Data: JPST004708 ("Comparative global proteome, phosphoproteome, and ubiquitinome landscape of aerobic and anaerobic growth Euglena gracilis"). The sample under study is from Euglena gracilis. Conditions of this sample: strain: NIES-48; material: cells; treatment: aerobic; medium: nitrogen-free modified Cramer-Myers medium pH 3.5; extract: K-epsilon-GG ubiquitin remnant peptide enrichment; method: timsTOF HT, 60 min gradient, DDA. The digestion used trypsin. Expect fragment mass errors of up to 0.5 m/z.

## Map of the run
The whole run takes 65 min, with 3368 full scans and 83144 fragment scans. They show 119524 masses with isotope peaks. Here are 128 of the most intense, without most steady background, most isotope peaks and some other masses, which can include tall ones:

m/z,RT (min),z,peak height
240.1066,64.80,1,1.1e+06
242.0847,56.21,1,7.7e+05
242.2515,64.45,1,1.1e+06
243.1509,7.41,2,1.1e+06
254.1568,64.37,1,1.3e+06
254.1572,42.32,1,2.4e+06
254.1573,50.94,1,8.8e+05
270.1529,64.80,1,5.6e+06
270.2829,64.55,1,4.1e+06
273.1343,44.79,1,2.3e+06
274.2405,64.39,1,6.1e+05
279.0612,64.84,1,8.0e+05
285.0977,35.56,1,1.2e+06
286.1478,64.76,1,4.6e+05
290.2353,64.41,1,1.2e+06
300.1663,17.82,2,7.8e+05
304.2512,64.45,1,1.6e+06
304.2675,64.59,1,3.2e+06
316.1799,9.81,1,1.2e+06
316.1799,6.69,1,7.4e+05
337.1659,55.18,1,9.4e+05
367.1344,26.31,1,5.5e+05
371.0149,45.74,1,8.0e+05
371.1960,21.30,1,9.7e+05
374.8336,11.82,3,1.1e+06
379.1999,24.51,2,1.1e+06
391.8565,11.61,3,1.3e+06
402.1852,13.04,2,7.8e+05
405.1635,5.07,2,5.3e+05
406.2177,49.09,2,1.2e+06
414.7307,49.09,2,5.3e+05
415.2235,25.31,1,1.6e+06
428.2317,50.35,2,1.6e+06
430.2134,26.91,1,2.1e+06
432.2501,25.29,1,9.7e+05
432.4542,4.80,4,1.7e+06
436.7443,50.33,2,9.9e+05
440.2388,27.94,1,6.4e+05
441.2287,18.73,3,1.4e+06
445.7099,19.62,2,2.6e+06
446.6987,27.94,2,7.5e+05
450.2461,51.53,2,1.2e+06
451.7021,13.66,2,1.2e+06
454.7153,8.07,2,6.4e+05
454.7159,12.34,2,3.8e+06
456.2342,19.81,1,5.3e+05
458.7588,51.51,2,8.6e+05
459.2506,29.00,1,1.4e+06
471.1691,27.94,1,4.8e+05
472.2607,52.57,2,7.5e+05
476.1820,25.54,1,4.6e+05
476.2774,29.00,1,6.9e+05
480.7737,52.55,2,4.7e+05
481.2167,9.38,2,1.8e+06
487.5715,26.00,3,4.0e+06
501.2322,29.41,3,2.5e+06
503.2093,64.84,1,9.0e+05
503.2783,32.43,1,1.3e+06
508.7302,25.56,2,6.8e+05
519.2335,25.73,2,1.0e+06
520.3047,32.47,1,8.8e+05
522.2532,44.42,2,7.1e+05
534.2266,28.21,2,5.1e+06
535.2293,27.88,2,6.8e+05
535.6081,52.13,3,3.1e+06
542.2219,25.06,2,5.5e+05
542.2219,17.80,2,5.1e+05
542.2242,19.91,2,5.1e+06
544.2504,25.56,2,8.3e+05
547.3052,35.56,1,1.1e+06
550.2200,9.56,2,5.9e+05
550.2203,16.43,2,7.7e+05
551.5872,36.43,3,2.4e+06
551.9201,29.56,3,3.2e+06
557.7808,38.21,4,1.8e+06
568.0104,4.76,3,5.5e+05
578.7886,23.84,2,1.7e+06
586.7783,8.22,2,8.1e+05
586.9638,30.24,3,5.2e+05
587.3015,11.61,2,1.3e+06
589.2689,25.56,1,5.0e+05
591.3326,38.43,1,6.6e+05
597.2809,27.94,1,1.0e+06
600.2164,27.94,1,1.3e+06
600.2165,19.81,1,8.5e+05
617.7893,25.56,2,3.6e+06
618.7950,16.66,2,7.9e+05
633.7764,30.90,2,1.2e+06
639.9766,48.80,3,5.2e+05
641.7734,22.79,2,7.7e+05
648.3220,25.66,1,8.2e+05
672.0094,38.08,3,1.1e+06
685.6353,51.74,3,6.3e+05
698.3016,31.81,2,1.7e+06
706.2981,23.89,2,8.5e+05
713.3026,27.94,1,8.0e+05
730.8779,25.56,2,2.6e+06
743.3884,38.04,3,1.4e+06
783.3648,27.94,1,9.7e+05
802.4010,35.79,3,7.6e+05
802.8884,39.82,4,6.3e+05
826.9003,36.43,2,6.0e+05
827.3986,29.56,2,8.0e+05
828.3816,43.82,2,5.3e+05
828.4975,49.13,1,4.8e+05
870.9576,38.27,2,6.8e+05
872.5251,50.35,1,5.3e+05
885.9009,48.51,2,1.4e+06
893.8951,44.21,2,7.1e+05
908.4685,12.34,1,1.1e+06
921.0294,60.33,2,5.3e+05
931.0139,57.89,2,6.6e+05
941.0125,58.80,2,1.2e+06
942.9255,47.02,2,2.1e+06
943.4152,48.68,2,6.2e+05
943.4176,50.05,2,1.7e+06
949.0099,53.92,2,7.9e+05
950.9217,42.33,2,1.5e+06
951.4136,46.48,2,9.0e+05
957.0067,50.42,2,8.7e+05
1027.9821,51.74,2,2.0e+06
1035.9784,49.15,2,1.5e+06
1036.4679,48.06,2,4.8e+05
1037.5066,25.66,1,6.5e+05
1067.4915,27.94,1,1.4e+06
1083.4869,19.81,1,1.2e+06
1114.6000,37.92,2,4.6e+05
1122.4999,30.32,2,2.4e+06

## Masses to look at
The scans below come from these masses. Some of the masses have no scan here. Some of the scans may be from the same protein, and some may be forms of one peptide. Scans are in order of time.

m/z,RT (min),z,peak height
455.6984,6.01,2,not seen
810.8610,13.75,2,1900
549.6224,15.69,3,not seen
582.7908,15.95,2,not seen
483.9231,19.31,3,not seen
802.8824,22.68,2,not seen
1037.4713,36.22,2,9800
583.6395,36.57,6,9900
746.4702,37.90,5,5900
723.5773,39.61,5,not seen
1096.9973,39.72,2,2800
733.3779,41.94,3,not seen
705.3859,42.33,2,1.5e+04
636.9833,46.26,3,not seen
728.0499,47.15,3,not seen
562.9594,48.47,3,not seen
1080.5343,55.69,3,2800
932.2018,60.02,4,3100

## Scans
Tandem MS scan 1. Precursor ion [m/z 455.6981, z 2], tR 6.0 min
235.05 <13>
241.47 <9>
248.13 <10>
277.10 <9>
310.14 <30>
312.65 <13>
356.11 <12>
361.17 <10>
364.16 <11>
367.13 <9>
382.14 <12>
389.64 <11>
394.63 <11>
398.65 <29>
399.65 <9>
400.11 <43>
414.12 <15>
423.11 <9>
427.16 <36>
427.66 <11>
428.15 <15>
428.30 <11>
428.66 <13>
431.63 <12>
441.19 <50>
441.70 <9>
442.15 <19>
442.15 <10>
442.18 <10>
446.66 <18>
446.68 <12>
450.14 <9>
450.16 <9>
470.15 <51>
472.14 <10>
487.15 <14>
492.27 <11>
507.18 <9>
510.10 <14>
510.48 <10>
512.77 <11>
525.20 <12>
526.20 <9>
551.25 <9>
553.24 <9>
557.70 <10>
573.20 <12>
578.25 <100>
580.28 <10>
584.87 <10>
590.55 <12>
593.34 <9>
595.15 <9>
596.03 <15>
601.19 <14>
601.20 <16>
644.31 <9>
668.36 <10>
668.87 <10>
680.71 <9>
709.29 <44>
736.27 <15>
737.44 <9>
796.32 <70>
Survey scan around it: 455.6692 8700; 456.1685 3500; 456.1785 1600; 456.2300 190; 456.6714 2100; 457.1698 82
Peptide call: GGSMHMYK
Confidence: very strong
Annotation:
- 310.14: y2
- 427.16: y7²⁺
- 441.19: y3
- 446.66: precursor-H2O²⁺
- 470.15: b5
- 578.25: y4
- 601.20: b6
- 709.29: y5
- 796.32: y6

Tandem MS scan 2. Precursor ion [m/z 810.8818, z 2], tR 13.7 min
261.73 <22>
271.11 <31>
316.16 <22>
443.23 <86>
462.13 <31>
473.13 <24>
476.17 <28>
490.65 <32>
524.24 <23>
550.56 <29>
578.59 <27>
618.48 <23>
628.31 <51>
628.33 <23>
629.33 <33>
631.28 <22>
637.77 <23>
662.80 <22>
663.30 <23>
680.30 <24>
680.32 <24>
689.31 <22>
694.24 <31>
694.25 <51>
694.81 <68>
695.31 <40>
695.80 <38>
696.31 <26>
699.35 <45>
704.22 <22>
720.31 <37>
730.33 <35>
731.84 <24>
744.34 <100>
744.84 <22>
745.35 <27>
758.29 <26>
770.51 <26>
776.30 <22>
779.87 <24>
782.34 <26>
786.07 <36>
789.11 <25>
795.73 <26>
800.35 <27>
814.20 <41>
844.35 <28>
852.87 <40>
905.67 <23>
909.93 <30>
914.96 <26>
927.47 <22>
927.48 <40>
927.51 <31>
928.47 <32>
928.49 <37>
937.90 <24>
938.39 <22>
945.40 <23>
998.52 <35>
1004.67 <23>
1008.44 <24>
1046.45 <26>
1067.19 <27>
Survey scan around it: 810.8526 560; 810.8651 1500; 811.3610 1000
Peptide call: TK[+114.0429]VGQAEVAM[+15.9949]QDVD
Confidence: very strong
Annotation:
- 316.16: a2
- 443.23: b3
- 476.17: y4
- 628.31: b5
- 694.25: y6
- 694.81: b12²⁺
- 699.35: b6
- 744.34: b13²⁺
- 776.30: y7-NH3
- 927.48: b8
- 998.52: b9

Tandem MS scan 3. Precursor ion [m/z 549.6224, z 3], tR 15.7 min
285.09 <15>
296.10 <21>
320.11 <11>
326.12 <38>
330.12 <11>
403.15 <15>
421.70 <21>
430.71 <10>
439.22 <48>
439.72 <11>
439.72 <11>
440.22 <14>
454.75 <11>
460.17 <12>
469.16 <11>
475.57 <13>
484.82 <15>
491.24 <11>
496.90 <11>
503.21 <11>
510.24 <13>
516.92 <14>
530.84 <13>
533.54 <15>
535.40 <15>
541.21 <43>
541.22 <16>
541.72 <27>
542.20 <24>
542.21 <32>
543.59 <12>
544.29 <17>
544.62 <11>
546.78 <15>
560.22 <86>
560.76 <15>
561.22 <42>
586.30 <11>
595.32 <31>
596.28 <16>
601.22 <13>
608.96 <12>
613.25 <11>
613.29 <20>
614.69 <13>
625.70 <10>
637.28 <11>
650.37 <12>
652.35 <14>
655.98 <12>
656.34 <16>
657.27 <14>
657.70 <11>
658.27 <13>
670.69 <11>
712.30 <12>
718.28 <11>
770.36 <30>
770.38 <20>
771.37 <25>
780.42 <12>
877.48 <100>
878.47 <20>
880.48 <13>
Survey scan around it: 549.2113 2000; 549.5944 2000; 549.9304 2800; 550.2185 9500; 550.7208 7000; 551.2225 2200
Peptide call: SAHYTPIPQGHTPLK
Confidence: very strong
Annotation:
- 296.10: b3
- 439.22: y8²⁺
- 560.22: b5
- 595.32: y5
- 596.28: y5 iso1
- 652.35: y6
- 770.36: b7
- 780.42: y7 or y14²⁺
- 877.48: y8
- 878.47: y8 iso1

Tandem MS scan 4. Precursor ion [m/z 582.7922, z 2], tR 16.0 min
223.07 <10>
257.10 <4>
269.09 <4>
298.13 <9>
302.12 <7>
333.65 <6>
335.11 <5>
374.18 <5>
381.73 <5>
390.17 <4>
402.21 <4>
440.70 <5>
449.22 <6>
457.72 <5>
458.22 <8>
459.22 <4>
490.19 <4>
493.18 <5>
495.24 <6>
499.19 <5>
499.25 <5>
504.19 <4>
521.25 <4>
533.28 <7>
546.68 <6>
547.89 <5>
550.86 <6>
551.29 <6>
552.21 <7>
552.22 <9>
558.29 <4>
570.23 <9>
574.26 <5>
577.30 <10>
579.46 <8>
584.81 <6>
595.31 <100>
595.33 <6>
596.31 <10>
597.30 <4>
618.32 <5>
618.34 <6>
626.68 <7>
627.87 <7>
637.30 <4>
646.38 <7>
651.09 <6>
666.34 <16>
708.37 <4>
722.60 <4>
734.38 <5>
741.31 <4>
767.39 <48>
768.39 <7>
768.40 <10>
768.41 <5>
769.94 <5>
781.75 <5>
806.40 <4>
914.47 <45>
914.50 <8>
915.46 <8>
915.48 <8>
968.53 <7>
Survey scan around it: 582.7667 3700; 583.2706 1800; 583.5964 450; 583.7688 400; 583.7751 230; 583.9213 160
Peptide call: SYFTAPSHVR
Confidence: strong
Annotation:
- 223.07: a2
- 257.10: y2-NH3
- 298.13: y5²⁺
- 458.22: y8²⁺
- 499.19: b4
- 552.22: b5-H2O
- 570.23: b5
- 577.30: y5-H2O
- 595.31: y5
- 666.34: y6
- 767.39: y7
- 768.39: y7 iso1
- 914.47: y8

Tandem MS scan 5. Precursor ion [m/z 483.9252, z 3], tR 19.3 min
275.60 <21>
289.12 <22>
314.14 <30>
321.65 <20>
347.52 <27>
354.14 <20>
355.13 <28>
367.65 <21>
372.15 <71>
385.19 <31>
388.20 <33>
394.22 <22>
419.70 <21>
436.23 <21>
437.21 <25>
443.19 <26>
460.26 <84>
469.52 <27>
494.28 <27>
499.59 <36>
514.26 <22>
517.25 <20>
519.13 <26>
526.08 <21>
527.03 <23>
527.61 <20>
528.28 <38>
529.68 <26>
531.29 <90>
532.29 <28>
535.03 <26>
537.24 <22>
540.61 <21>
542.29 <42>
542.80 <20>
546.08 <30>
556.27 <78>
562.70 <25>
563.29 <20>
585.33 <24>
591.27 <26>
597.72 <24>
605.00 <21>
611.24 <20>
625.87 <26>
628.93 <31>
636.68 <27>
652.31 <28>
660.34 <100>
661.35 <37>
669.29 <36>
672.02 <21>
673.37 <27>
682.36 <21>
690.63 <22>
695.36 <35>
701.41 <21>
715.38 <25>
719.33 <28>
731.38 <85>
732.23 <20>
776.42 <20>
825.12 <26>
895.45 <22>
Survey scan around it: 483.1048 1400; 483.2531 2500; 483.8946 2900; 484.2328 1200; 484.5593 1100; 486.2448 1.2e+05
Peptide call: IEELAYAEAAK[+114.0429]K
Confidence: strong
Annotation:
- 354.14: b3-H2O
- 372.15: b3
- 460.26: y3
- 514.26: y4-NH3
- 531.29: y4
- 532.29: y4 iso1
- 556.27: b5
- 652.31: b11²⁺
- 660.34: y5
- 661.35: y5 iso1
- 669.29: y11²⁺
- 719.33: b6
- 731.38: y6
- 732.23: y6 iso1

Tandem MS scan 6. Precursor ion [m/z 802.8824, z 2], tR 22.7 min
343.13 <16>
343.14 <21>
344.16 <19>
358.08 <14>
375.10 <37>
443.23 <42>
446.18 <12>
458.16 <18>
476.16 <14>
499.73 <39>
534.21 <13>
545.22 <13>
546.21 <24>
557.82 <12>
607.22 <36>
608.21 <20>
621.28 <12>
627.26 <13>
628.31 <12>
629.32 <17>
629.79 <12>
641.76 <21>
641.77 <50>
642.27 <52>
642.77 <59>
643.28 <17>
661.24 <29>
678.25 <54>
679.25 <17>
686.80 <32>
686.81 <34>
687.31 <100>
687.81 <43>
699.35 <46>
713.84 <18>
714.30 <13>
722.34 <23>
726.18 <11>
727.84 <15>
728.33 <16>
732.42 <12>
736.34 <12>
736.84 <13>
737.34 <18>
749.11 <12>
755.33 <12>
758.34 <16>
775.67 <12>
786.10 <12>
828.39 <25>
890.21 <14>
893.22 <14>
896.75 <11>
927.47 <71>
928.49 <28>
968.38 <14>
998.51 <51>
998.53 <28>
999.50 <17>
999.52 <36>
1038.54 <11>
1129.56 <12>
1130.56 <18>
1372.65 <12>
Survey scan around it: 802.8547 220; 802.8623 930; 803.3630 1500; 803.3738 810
Compared with scan 2, this peptide measures about 16.00 Da lighter. Shared peaks include scan 2's b3, b5, b6, b8, b9 and y4. Shifted by that mass, divided by the ion's charge: that scan's b12²⁺ to 686.81, y6 to 678.25.
Peptide call: TK[+114.0429]VGQAEVAMQDVD
Confidence: very strong
Annotation:
- 344.16: b2
- 443.23: b3
- 458.16: y4-H2O
- 476.16: y4
- 499.73: b9²⁺
- 607.22: y5
- 628.31: b5
- 629.32: b11²⁺
- 661.24: y6-NH3
- 678.25: y6
- 679.25: y6 iso1
- 686.81: b12²⁺
- 699.35: b6
- 828.39: b7
- 927.47: b8
- 928.49: b8 iso1
- 998.51: b9
- 1129.56: b10
- 1372.65: b12

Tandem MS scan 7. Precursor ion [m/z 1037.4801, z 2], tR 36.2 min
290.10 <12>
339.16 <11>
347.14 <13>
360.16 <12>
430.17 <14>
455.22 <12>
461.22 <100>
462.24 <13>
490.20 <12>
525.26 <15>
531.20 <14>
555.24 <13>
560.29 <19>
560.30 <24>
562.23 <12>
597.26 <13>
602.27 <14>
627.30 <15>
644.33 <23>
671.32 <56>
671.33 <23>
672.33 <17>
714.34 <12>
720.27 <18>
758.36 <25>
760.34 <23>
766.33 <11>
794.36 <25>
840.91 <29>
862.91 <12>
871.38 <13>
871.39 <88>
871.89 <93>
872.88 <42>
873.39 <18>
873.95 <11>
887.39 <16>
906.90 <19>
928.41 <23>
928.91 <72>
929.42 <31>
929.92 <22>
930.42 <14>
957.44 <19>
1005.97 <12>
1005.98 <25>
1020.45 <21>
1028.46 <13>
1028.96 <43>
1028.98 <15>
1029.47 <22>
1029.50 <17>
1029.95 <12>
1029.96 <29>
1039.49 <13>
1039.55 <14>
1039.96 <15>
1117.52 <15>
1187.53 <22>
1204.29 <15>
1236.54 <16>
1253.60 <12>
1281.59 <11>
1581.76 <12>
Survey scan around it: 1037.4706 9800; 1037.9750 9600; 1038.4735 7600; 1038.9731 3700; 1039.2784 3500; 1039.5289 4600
Peptide call: AFNPLQSEETYSM[+15.9949]VTANR
Confidence: very strong
Annotation:
- 360.16: y3
- 430.17: b4
- 461.22: y4
- 462.24: y4 iso1
- 525.26: b5-H2O
- 560.30: y5
- 671.32: b6
- 758.36: b7
- 766.33: y13²⁺
- 794.36: y7
- 871.89: y15²⁺
- 887.39: b8
- 928.91: y16²⁺
- 957.44: y8
- 1028.46: precursor-H2O²⁺
- 1117.52: b10
- 1187.53: y10

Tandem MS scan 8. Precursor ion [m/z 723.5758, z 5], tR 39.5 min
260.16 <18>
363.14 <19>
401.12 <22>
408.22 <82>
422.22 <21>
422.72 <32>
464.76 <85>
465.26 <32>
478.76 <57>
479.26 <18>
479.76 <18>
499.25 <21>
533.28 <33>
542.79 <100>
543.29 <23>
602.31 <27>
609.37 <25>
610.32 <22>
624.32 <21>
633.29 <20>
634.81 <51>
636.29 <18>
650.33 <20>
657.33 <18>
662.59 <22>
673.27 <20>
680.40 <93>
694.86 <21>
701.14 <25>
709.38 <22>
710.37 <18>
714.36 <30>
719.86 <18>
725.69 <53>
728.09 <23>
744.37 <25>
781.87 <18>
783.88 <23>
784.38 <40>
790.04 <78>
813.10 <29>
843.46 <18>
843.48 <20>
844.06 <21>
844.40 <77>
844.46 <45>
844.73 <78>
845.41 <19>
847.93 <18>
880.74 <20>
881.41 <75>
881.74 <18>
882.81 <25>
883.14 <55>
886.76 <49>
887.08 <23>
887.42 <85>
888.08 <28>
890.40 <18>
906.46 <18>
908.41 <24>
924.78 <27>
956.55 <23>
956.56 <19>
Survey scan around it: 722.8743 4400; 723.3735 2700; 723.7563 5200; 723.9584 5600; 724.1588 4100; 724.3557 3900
Peptide call: RPIK[+114.0429]AYLQYGC[+57.0215]LNLDKPSNPSSHEVVSWLK
Confidence: very strong
Annotation:
- 260.16: y2
- 478.76: b7²⁺
- 533.28: y4
- 542.79: b8²⁺ or y9²⁺
- 609.37: b4
- 624.32: b9²⁺
- 680.40: b5
- 843.48: b6
- 844.40: y22³⁺ or b21³⁺
- 847.93: y15²⁺
- 956.55: b7

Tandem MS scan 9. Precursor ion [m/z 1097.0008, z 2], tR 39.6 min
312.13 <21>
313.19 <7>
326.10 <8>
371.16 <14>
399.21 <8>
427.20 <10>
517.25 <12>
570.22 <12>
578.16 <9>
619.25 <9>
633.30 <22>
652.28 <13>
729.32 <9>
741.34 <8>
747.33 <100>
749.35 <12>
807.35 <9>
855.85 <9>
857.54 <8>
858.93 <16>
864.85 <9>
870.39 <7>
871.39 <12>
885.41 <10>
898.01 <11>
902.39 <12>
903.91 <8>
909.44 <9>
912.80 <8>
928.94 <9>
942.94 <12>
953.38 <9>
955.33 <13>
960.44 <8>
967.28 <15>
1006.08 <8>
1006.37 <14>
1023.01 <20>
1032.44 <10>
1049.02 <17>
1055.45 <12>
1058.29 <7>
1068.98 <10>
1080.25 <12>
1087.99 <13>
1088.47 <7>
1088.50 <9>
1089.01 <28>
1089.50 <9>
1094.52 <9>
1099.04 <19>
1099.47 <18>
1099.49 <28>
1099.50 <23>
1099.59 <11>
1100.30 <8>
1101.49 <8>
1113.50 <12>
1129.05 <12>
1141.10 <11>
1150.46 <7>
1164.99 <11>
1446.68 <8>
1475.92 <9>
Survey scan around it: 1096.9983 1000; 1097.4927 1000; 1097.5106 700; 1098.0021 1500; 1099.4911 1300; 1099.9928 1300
Peptide call: [+42.0106]-AK[+114.0429]AQWENDFSIPTESGEK
Confidence: strong
Annotation:
- 399.21: a3
- 427.20: b3
- 633.30: y6-NH3
- 729.32: y7-H2O
- 741.34: b5
- 747.33: y7
- 870.39: b6
- 1087.99: precursor-H2O²⁺
- 1094.52: y10
- 1099.49: b8
- 1446.68: b11

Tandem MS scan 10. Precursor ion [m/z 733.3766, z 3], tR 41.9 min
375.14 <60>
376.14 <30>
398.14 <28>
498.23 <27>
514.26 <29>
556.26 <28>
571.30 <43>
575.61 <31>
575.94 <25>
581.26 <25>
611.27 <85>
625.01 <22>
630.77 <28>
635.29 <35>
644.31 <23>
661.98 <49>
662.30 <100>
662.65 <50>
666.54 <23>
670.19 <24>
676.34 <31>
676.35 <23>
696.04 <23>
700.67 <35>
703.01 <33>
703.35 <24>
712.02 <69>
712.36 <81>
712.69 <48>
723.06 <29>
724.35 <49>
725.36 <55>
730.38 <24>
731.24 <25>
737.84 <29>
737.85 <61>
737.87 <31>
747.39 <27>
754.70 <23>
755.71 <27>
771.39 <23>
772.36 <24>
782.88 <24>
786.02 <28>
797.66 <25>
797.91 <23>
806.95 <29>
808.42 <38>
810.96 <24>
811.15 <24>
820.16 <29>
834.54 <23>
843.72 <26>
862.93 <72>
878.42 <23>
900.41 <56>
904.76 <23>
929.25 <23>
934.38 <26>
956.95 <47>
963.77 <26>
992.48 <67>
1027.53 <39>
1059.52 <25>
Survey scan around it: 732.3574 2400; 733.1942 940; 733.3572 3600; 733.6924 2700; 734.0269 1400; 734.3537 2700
Peptide call: TLC[+57.0215]VHLGFVLGTAGHM[+15.9949]AELR
Confidence: very strong
Annotation:
- 375.14: b3
- 514.26: b9²⁺
- 571.30: b10²⁺ or b16³⁺
- 575.94: y16³⁺
- 611.27: b5
- 635.29: y5
- 662.30: y18³⁺
- 676.35: b13-H2O²⁺
- 724.35: b6
- 737.85: y14²⁺
- 772.36: y6
- 782.88: b15²⁺
- 862.93: y16²⁺
- 900.41: y8
- 992.48: y18²⁺
- 1027.53: b9

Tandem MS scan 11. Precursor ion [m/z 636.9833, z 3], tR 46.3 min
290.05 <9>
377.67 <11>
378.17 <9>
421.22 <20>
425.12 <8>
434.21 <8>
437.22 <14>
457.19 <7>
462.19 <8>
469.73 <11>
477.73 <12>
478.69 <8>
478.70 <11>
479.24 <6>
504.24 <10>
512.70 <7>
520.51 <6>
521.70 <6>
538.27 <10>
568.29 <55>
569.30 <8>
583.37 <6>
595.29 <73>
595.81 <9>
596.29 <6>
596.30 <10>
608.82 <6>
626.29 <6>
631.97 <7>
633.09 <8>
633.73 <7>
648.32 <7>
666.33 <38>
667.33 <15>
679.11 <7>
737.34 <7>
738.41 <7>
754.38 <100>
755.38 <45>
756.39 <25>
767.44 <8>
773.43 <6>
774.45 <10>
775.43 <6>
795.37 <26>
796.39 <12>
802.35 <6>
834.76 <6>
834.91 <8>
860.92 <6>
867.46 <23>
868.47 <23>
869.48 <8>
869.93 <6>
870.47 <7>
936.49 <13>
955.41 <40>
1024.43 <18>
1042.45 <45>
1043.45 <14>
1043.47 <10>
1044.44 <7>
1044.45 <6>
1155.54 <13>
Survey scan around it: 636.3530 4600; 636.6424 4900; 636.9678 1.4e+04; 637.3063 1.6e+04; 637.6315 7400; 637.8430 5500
Peptide call: HLAVFWISC[+57.0215]EAGTYVR
Confidence: very strong
Annotation:
- 377.67: b6²⁺
- 421.22: b4
- 434.21: b7²⁺
- 437.22: y3
- 477.73: b8²⁺
- 512.70: y9-H2O²⁺
- 521.70: y9²⁺
- 538.27: y4
- 568.29: b5
- 569.30: b5 iso1
- 595.29: y5
- 648.32: y6-H2O
- 666.33: y6
- 667.33: y6 iso1
- 754.38: b6
- 755.38: b6 iso1
- 795.37: y7
- 796.39: y7 iso1
- 867.46: b7
- 936.49: b8-H2O
- 955.41: y8
- 1024.43: y9-H2O
- 1042.45: y9
- 1043.45: y9 iso1
- 1155.54: y10

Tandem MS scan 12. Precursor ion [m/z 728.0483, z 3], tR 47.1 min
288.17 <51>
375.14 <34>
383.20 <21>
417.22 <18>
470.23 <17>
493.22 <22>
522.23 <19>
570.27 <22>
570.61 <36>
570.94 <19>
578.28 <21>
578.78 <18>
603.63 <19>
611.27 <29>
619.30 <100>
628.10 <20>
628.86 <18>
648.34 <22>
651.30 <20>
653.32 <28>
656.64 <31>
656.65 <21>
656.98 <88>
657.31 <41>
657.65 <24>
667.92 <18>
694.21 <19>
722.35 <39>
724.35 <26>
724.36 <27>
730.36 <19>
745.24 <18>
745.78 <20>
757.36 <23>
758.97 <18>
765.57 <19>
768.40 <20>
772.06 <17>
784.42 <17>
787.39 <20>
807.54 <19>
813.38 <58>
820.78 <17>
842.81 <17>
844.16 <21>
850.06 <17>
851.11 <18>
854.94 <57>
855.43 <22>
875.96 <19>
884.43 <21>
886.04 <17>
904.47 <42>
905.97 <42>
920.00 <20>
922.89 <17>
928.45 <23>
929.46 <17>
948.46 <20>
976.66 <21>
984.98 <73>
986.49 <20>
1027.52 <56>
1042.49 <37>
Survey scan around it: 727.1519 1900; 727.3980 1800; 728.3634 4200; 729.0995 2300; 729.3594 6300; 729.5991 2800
Compared with scan 10, this peptide measures about 15.98 Da lighter. Recurring here: scan 10's b3, b5, b6 and b9. Shifted by that mass, divided by the ion's charge: that scan's y5 to 619.30, y8 to 884.43, y16²⁺ to 854.94, y18²⁺ to 984.98, y18³⁺ to 656.98.
Peptide call: TLC[+57.0215]VHLGFVLGTAGHMAELR
Confidence: very strong
Annotation:
- 288.17: y2
- 375.14: b3
- 417.22: y3
- 470.23: y4-H2O
- 493.22: y9²⁺
- 522.23: y10²⁺ or b15³⁺
- 570.94: b10²⁺
- 578.28: y11²⁺
- 611.27: b5
- 619.30: y5
- 628.10: y12²⁺
- 656.98: y18³⁺
- 722.35: precursor-H2O³⁺
- 724.36: b6
- 730.36: y14²⁺
- 813.38: y7
- 854.94: y16²⁺
- 884.43: y8
- 904.47: y17²⁺
- 928.45: b8
- 929.46: b8 iso1
- 948.46: b18²⁺
- 984.98: y18²⁺
- 1027.52: b9
- 1042.49: y10

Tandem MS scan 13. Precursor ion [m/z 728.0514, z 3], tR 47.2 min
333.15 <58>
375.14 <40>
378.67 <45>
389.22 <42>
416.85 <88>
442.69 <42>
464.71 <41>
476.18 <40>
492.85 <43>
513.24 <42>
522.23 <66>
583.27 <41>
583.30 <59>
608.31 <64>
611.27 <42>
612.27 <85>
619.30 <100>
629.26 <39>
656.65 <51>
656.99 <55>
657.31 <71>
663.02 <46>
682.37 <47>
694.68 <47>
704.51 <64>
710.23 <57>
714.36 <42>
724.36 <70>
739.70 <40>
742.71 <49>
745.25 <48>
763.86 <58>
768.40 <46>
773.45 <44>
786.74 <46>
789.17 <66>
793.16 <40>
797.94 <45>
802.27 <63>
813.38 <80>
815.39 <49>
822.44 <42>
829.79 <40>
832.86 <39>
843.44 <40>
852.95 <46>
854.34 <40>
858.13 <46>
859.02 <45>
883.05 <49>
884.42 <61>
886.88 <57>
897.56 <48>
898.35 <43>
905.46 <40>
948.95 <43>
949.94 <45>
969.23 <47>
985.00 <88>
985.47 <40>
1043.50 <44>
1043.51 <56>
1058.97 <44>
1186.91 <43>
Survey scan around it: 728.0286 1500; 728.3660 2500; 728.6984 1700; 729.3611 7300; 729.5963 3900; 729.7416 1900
The same precursor as scan 12 and at about the same time. Shared peaks include that scan's b3, b5, b6, y5, y7 and y8.
Peptide call: TLC[+57.0215]VHLGFVLGTAGHMAELR
Confidence: very strong
Annotation:
- 375.14: b3
- 522.23: y10²⁺ or b15³⁺
- 611.27: b5
- 619.30: y5
- 714.36: b14²⁺
- 724.36: b6
- 786.74: y15²⁺
- 813.38: y7
- 884.42: y8
- 985.47: y9

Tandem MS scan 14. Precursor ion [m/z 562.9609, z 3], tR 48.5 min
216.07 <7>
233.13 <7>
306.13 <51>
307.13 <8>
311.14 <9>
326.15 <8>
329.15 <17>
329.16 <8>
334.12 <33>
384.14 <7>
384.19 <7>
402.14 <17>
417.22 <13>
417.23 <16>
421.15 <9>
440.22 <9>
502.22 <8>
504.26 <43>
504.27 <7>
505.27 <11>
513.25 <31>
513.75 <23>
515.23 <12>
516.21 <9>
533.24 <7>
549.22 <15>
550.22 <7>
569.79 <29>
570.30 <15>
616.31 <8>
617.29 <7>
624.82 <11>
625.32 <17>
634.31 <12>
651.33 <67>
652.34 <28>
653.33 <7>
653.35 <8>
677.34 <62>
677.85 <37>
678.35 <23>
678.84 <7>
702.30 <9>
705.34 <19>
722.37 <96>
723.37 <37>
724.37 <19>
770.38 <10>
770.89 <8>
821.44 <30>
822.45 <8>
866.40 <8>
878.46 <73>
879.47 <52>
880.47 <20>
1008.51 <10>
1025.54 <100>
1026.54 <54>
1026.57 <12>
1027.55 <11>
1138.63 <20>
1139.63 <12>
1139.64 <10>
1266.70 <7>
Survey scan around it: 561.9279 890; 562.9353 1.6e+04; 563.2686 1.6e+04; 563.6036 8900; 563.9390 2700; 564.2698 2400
Peptide call: FWSQIFGVAFSNKR
Confidence: very strong
Annotation:
- 306.13: a2
- 326.15: y5²⁺
- 334.12: b2
- 417.23: y3
- 421.15: b3
- 440.22: y8²⁺
- 504.26: y4
- 513.25: y9²⁺
- 549.22: b4
- 550.22: b4 iso1
- 569.79: y10²⁺
- 624.82: y11-H2O²⁺
- 651.33: y5
- 652.34: y5 iso1
- 677.34: y12²⁺
- 705.34: y6-NH3
- 722.37: y6
- 723.37: y6 iso1
- 770.38: y13²⁺
- 821.44: y7
- 822.45: y7 iso1
- 866.40: b7
- 878.46: y8
- 879.47: y8 iso1
- 1008.51: y9-NH3 or a9
- 1025.54: y9
- 1026.54: y9 iso1
- 1138.63: y10
- 1139.63: y10 iso1
- 1266.70: y11

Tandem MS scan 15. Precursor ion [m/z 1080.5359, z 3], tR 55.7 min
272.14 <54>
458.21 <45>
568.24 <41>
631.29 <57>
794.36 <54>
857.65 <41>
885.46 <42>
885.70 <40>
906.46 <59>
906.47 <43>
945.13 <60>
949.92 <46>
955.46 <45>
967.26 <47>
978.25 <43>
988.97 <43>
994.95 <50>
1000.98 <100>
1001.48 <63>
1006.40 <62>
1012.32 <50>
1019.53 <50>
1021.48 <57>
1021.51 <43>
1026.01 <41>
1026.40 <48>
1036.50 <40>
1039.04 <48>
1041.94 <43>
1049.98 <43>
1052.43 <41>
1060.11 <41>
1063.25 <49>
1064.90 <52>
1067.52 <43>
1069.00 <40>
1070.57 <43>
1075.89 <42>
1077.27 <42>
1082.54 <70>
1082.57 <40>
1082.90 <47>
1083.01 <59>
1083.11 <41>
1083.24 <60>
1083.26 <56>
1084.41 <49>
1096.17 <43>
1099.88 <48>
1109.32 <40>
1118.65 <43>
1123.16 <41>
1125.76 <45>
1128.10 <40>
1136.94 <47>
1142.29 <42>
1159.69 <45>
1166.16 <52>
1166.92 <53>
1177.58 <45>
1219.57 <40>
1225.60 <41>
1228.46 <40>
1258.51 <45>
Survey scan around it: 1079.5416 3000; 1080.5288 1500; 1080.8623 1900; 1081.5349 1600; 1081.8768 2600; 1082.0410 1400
Peptide call: not identified

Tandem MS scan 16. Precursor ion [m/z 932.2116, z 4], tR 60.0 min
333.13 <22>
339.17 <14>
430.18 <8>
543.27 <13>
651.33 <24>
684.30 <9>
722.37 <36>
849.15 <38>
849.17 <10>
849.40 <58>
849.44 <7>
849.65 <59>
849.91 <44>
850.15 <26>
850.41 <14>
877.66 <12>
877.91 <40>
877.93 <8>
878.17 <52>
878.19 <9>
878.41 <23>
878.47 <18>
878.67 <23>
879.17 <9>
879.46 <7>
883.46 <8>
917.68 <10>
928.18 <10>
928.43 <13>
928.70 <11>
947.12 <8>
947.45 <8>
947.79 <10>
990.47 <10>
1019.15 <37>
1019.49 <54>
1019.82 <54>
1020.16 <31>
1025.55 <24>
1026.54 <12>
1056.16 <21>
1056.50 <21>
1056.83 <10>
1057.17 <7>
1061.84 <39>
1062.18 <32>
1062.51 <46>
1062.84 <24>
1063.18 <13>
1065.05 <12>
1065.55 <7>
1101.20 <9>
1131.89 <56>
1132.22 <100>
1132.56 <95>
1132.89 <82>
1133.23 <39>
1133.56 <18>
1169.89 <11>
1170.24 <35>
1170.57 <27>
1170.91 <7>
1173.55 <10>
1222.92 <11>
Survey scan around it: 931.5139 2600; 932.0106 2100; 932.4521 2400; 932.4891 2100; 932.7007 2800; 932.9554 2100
Against scan 14, this peptide measures about 2038.96 Da heavier. Shared peaks include that scan's y5, y6, y8 and y9.
Peptide call: AFNPLQSEETYSMVTANRFWSQIFGVAFSNKR
Confidence: strong
Annotation:
- 333.13: b3
- 430.18: b4
- 543.27: b5
- 651.33: y5
- 722.37: y6
- 878.17: y8
- 947.45: y24³⁺
- 990.47: y25³⁺
- 1019.49: y26³⁺
- 1025.55: y9
- 1026.54: y9 iso1
- 1061.84: y27³⁺
- 1065.05: y18²⁺
- 1132.22: y29³⁺
- 1170.24: y30³⁺

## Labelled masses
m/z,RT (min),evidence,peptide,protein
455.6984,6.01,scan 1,GGSMHMYK,pdh
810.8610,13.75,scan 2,TK[+114.0429]VGQAEVAM[+15.9949]QDVD,60S large subunit ribosomal protein uL24 (A0A7L5NT22)
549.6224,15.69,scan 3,SAHYTPIPQGHTPLK,Cbf5p (Q9LL82)
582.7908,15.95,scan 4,SYFTAPSHVR,60S large subunit ribosomal protein uL24 (A0A7L5NT22)
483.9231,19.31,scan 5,IEELAYAEAAK[+114.0429]K,Cbf5p (Q9LL82)
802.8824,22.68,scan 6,TK[+114.0429]VGQAEVAMQDVD,60S large subunit ribosomal protein uL24 (A0A7L5NT22)
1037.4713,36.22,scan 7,AFNPLQSEETYSM[+15.9949]VTANR,psbD
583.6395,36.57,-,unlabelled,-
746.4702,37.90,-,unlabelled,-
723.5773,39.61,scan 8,RPIK[+114.0429]AYLQYGC[+57.0215]LNLDKPSNPSSHEVVSWLK,Cbf5p (Q9LL82)
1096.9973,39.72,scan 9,[+42.0106]-AK[+114.0429]AQWENDFSIPTESGEK,Cbf5p (Q9LL82)
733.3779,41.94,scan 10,TLC[+57.0215]VHLGFVLGTAGHM[+15.9949]AELR,Cbf5p (Q9LL82)
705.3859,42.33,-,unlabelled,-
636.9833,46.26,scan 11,HLAVFWISC[+57.0215]EAGTYVR,Cbf5p (Q9LL82)
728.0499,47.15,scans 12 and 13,TLC[+57.0215]VHLGFVLGTAGHMAELR,Cbf5p (Q9LL82)
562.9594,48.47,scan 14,FWSQIFGVAFSNKR,psbD
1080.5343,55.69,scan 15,unlabelled,-
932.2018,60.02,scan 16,AFNPLQSEETYSMVTANRFWSQIFGVAFSNKR,psbD

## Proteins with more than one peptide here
- Scans 2, 4 and 6: 2 peptides of 60S large subunit ribosomal protein uL24 (A0A7L5NT22, Euglena gracilis). These scans cover residues 17-26 and 133-146 of its 146 residues.
- Scans 3, 5, 8, 9, 10, 11, 12 and 13: 6 peptides of Cbf5p (Q9LL82, Euglena gracilis). These scans cover residues 2-19, 42-86, 188-223 and 419-430 of its 467 residues.
- Scans 7, 14 and 16: 3 peptides of Photosystem II D2 protein (psbD, P31557, Euglena gracilis). These scans cover residues 234-265 of its 352 residues.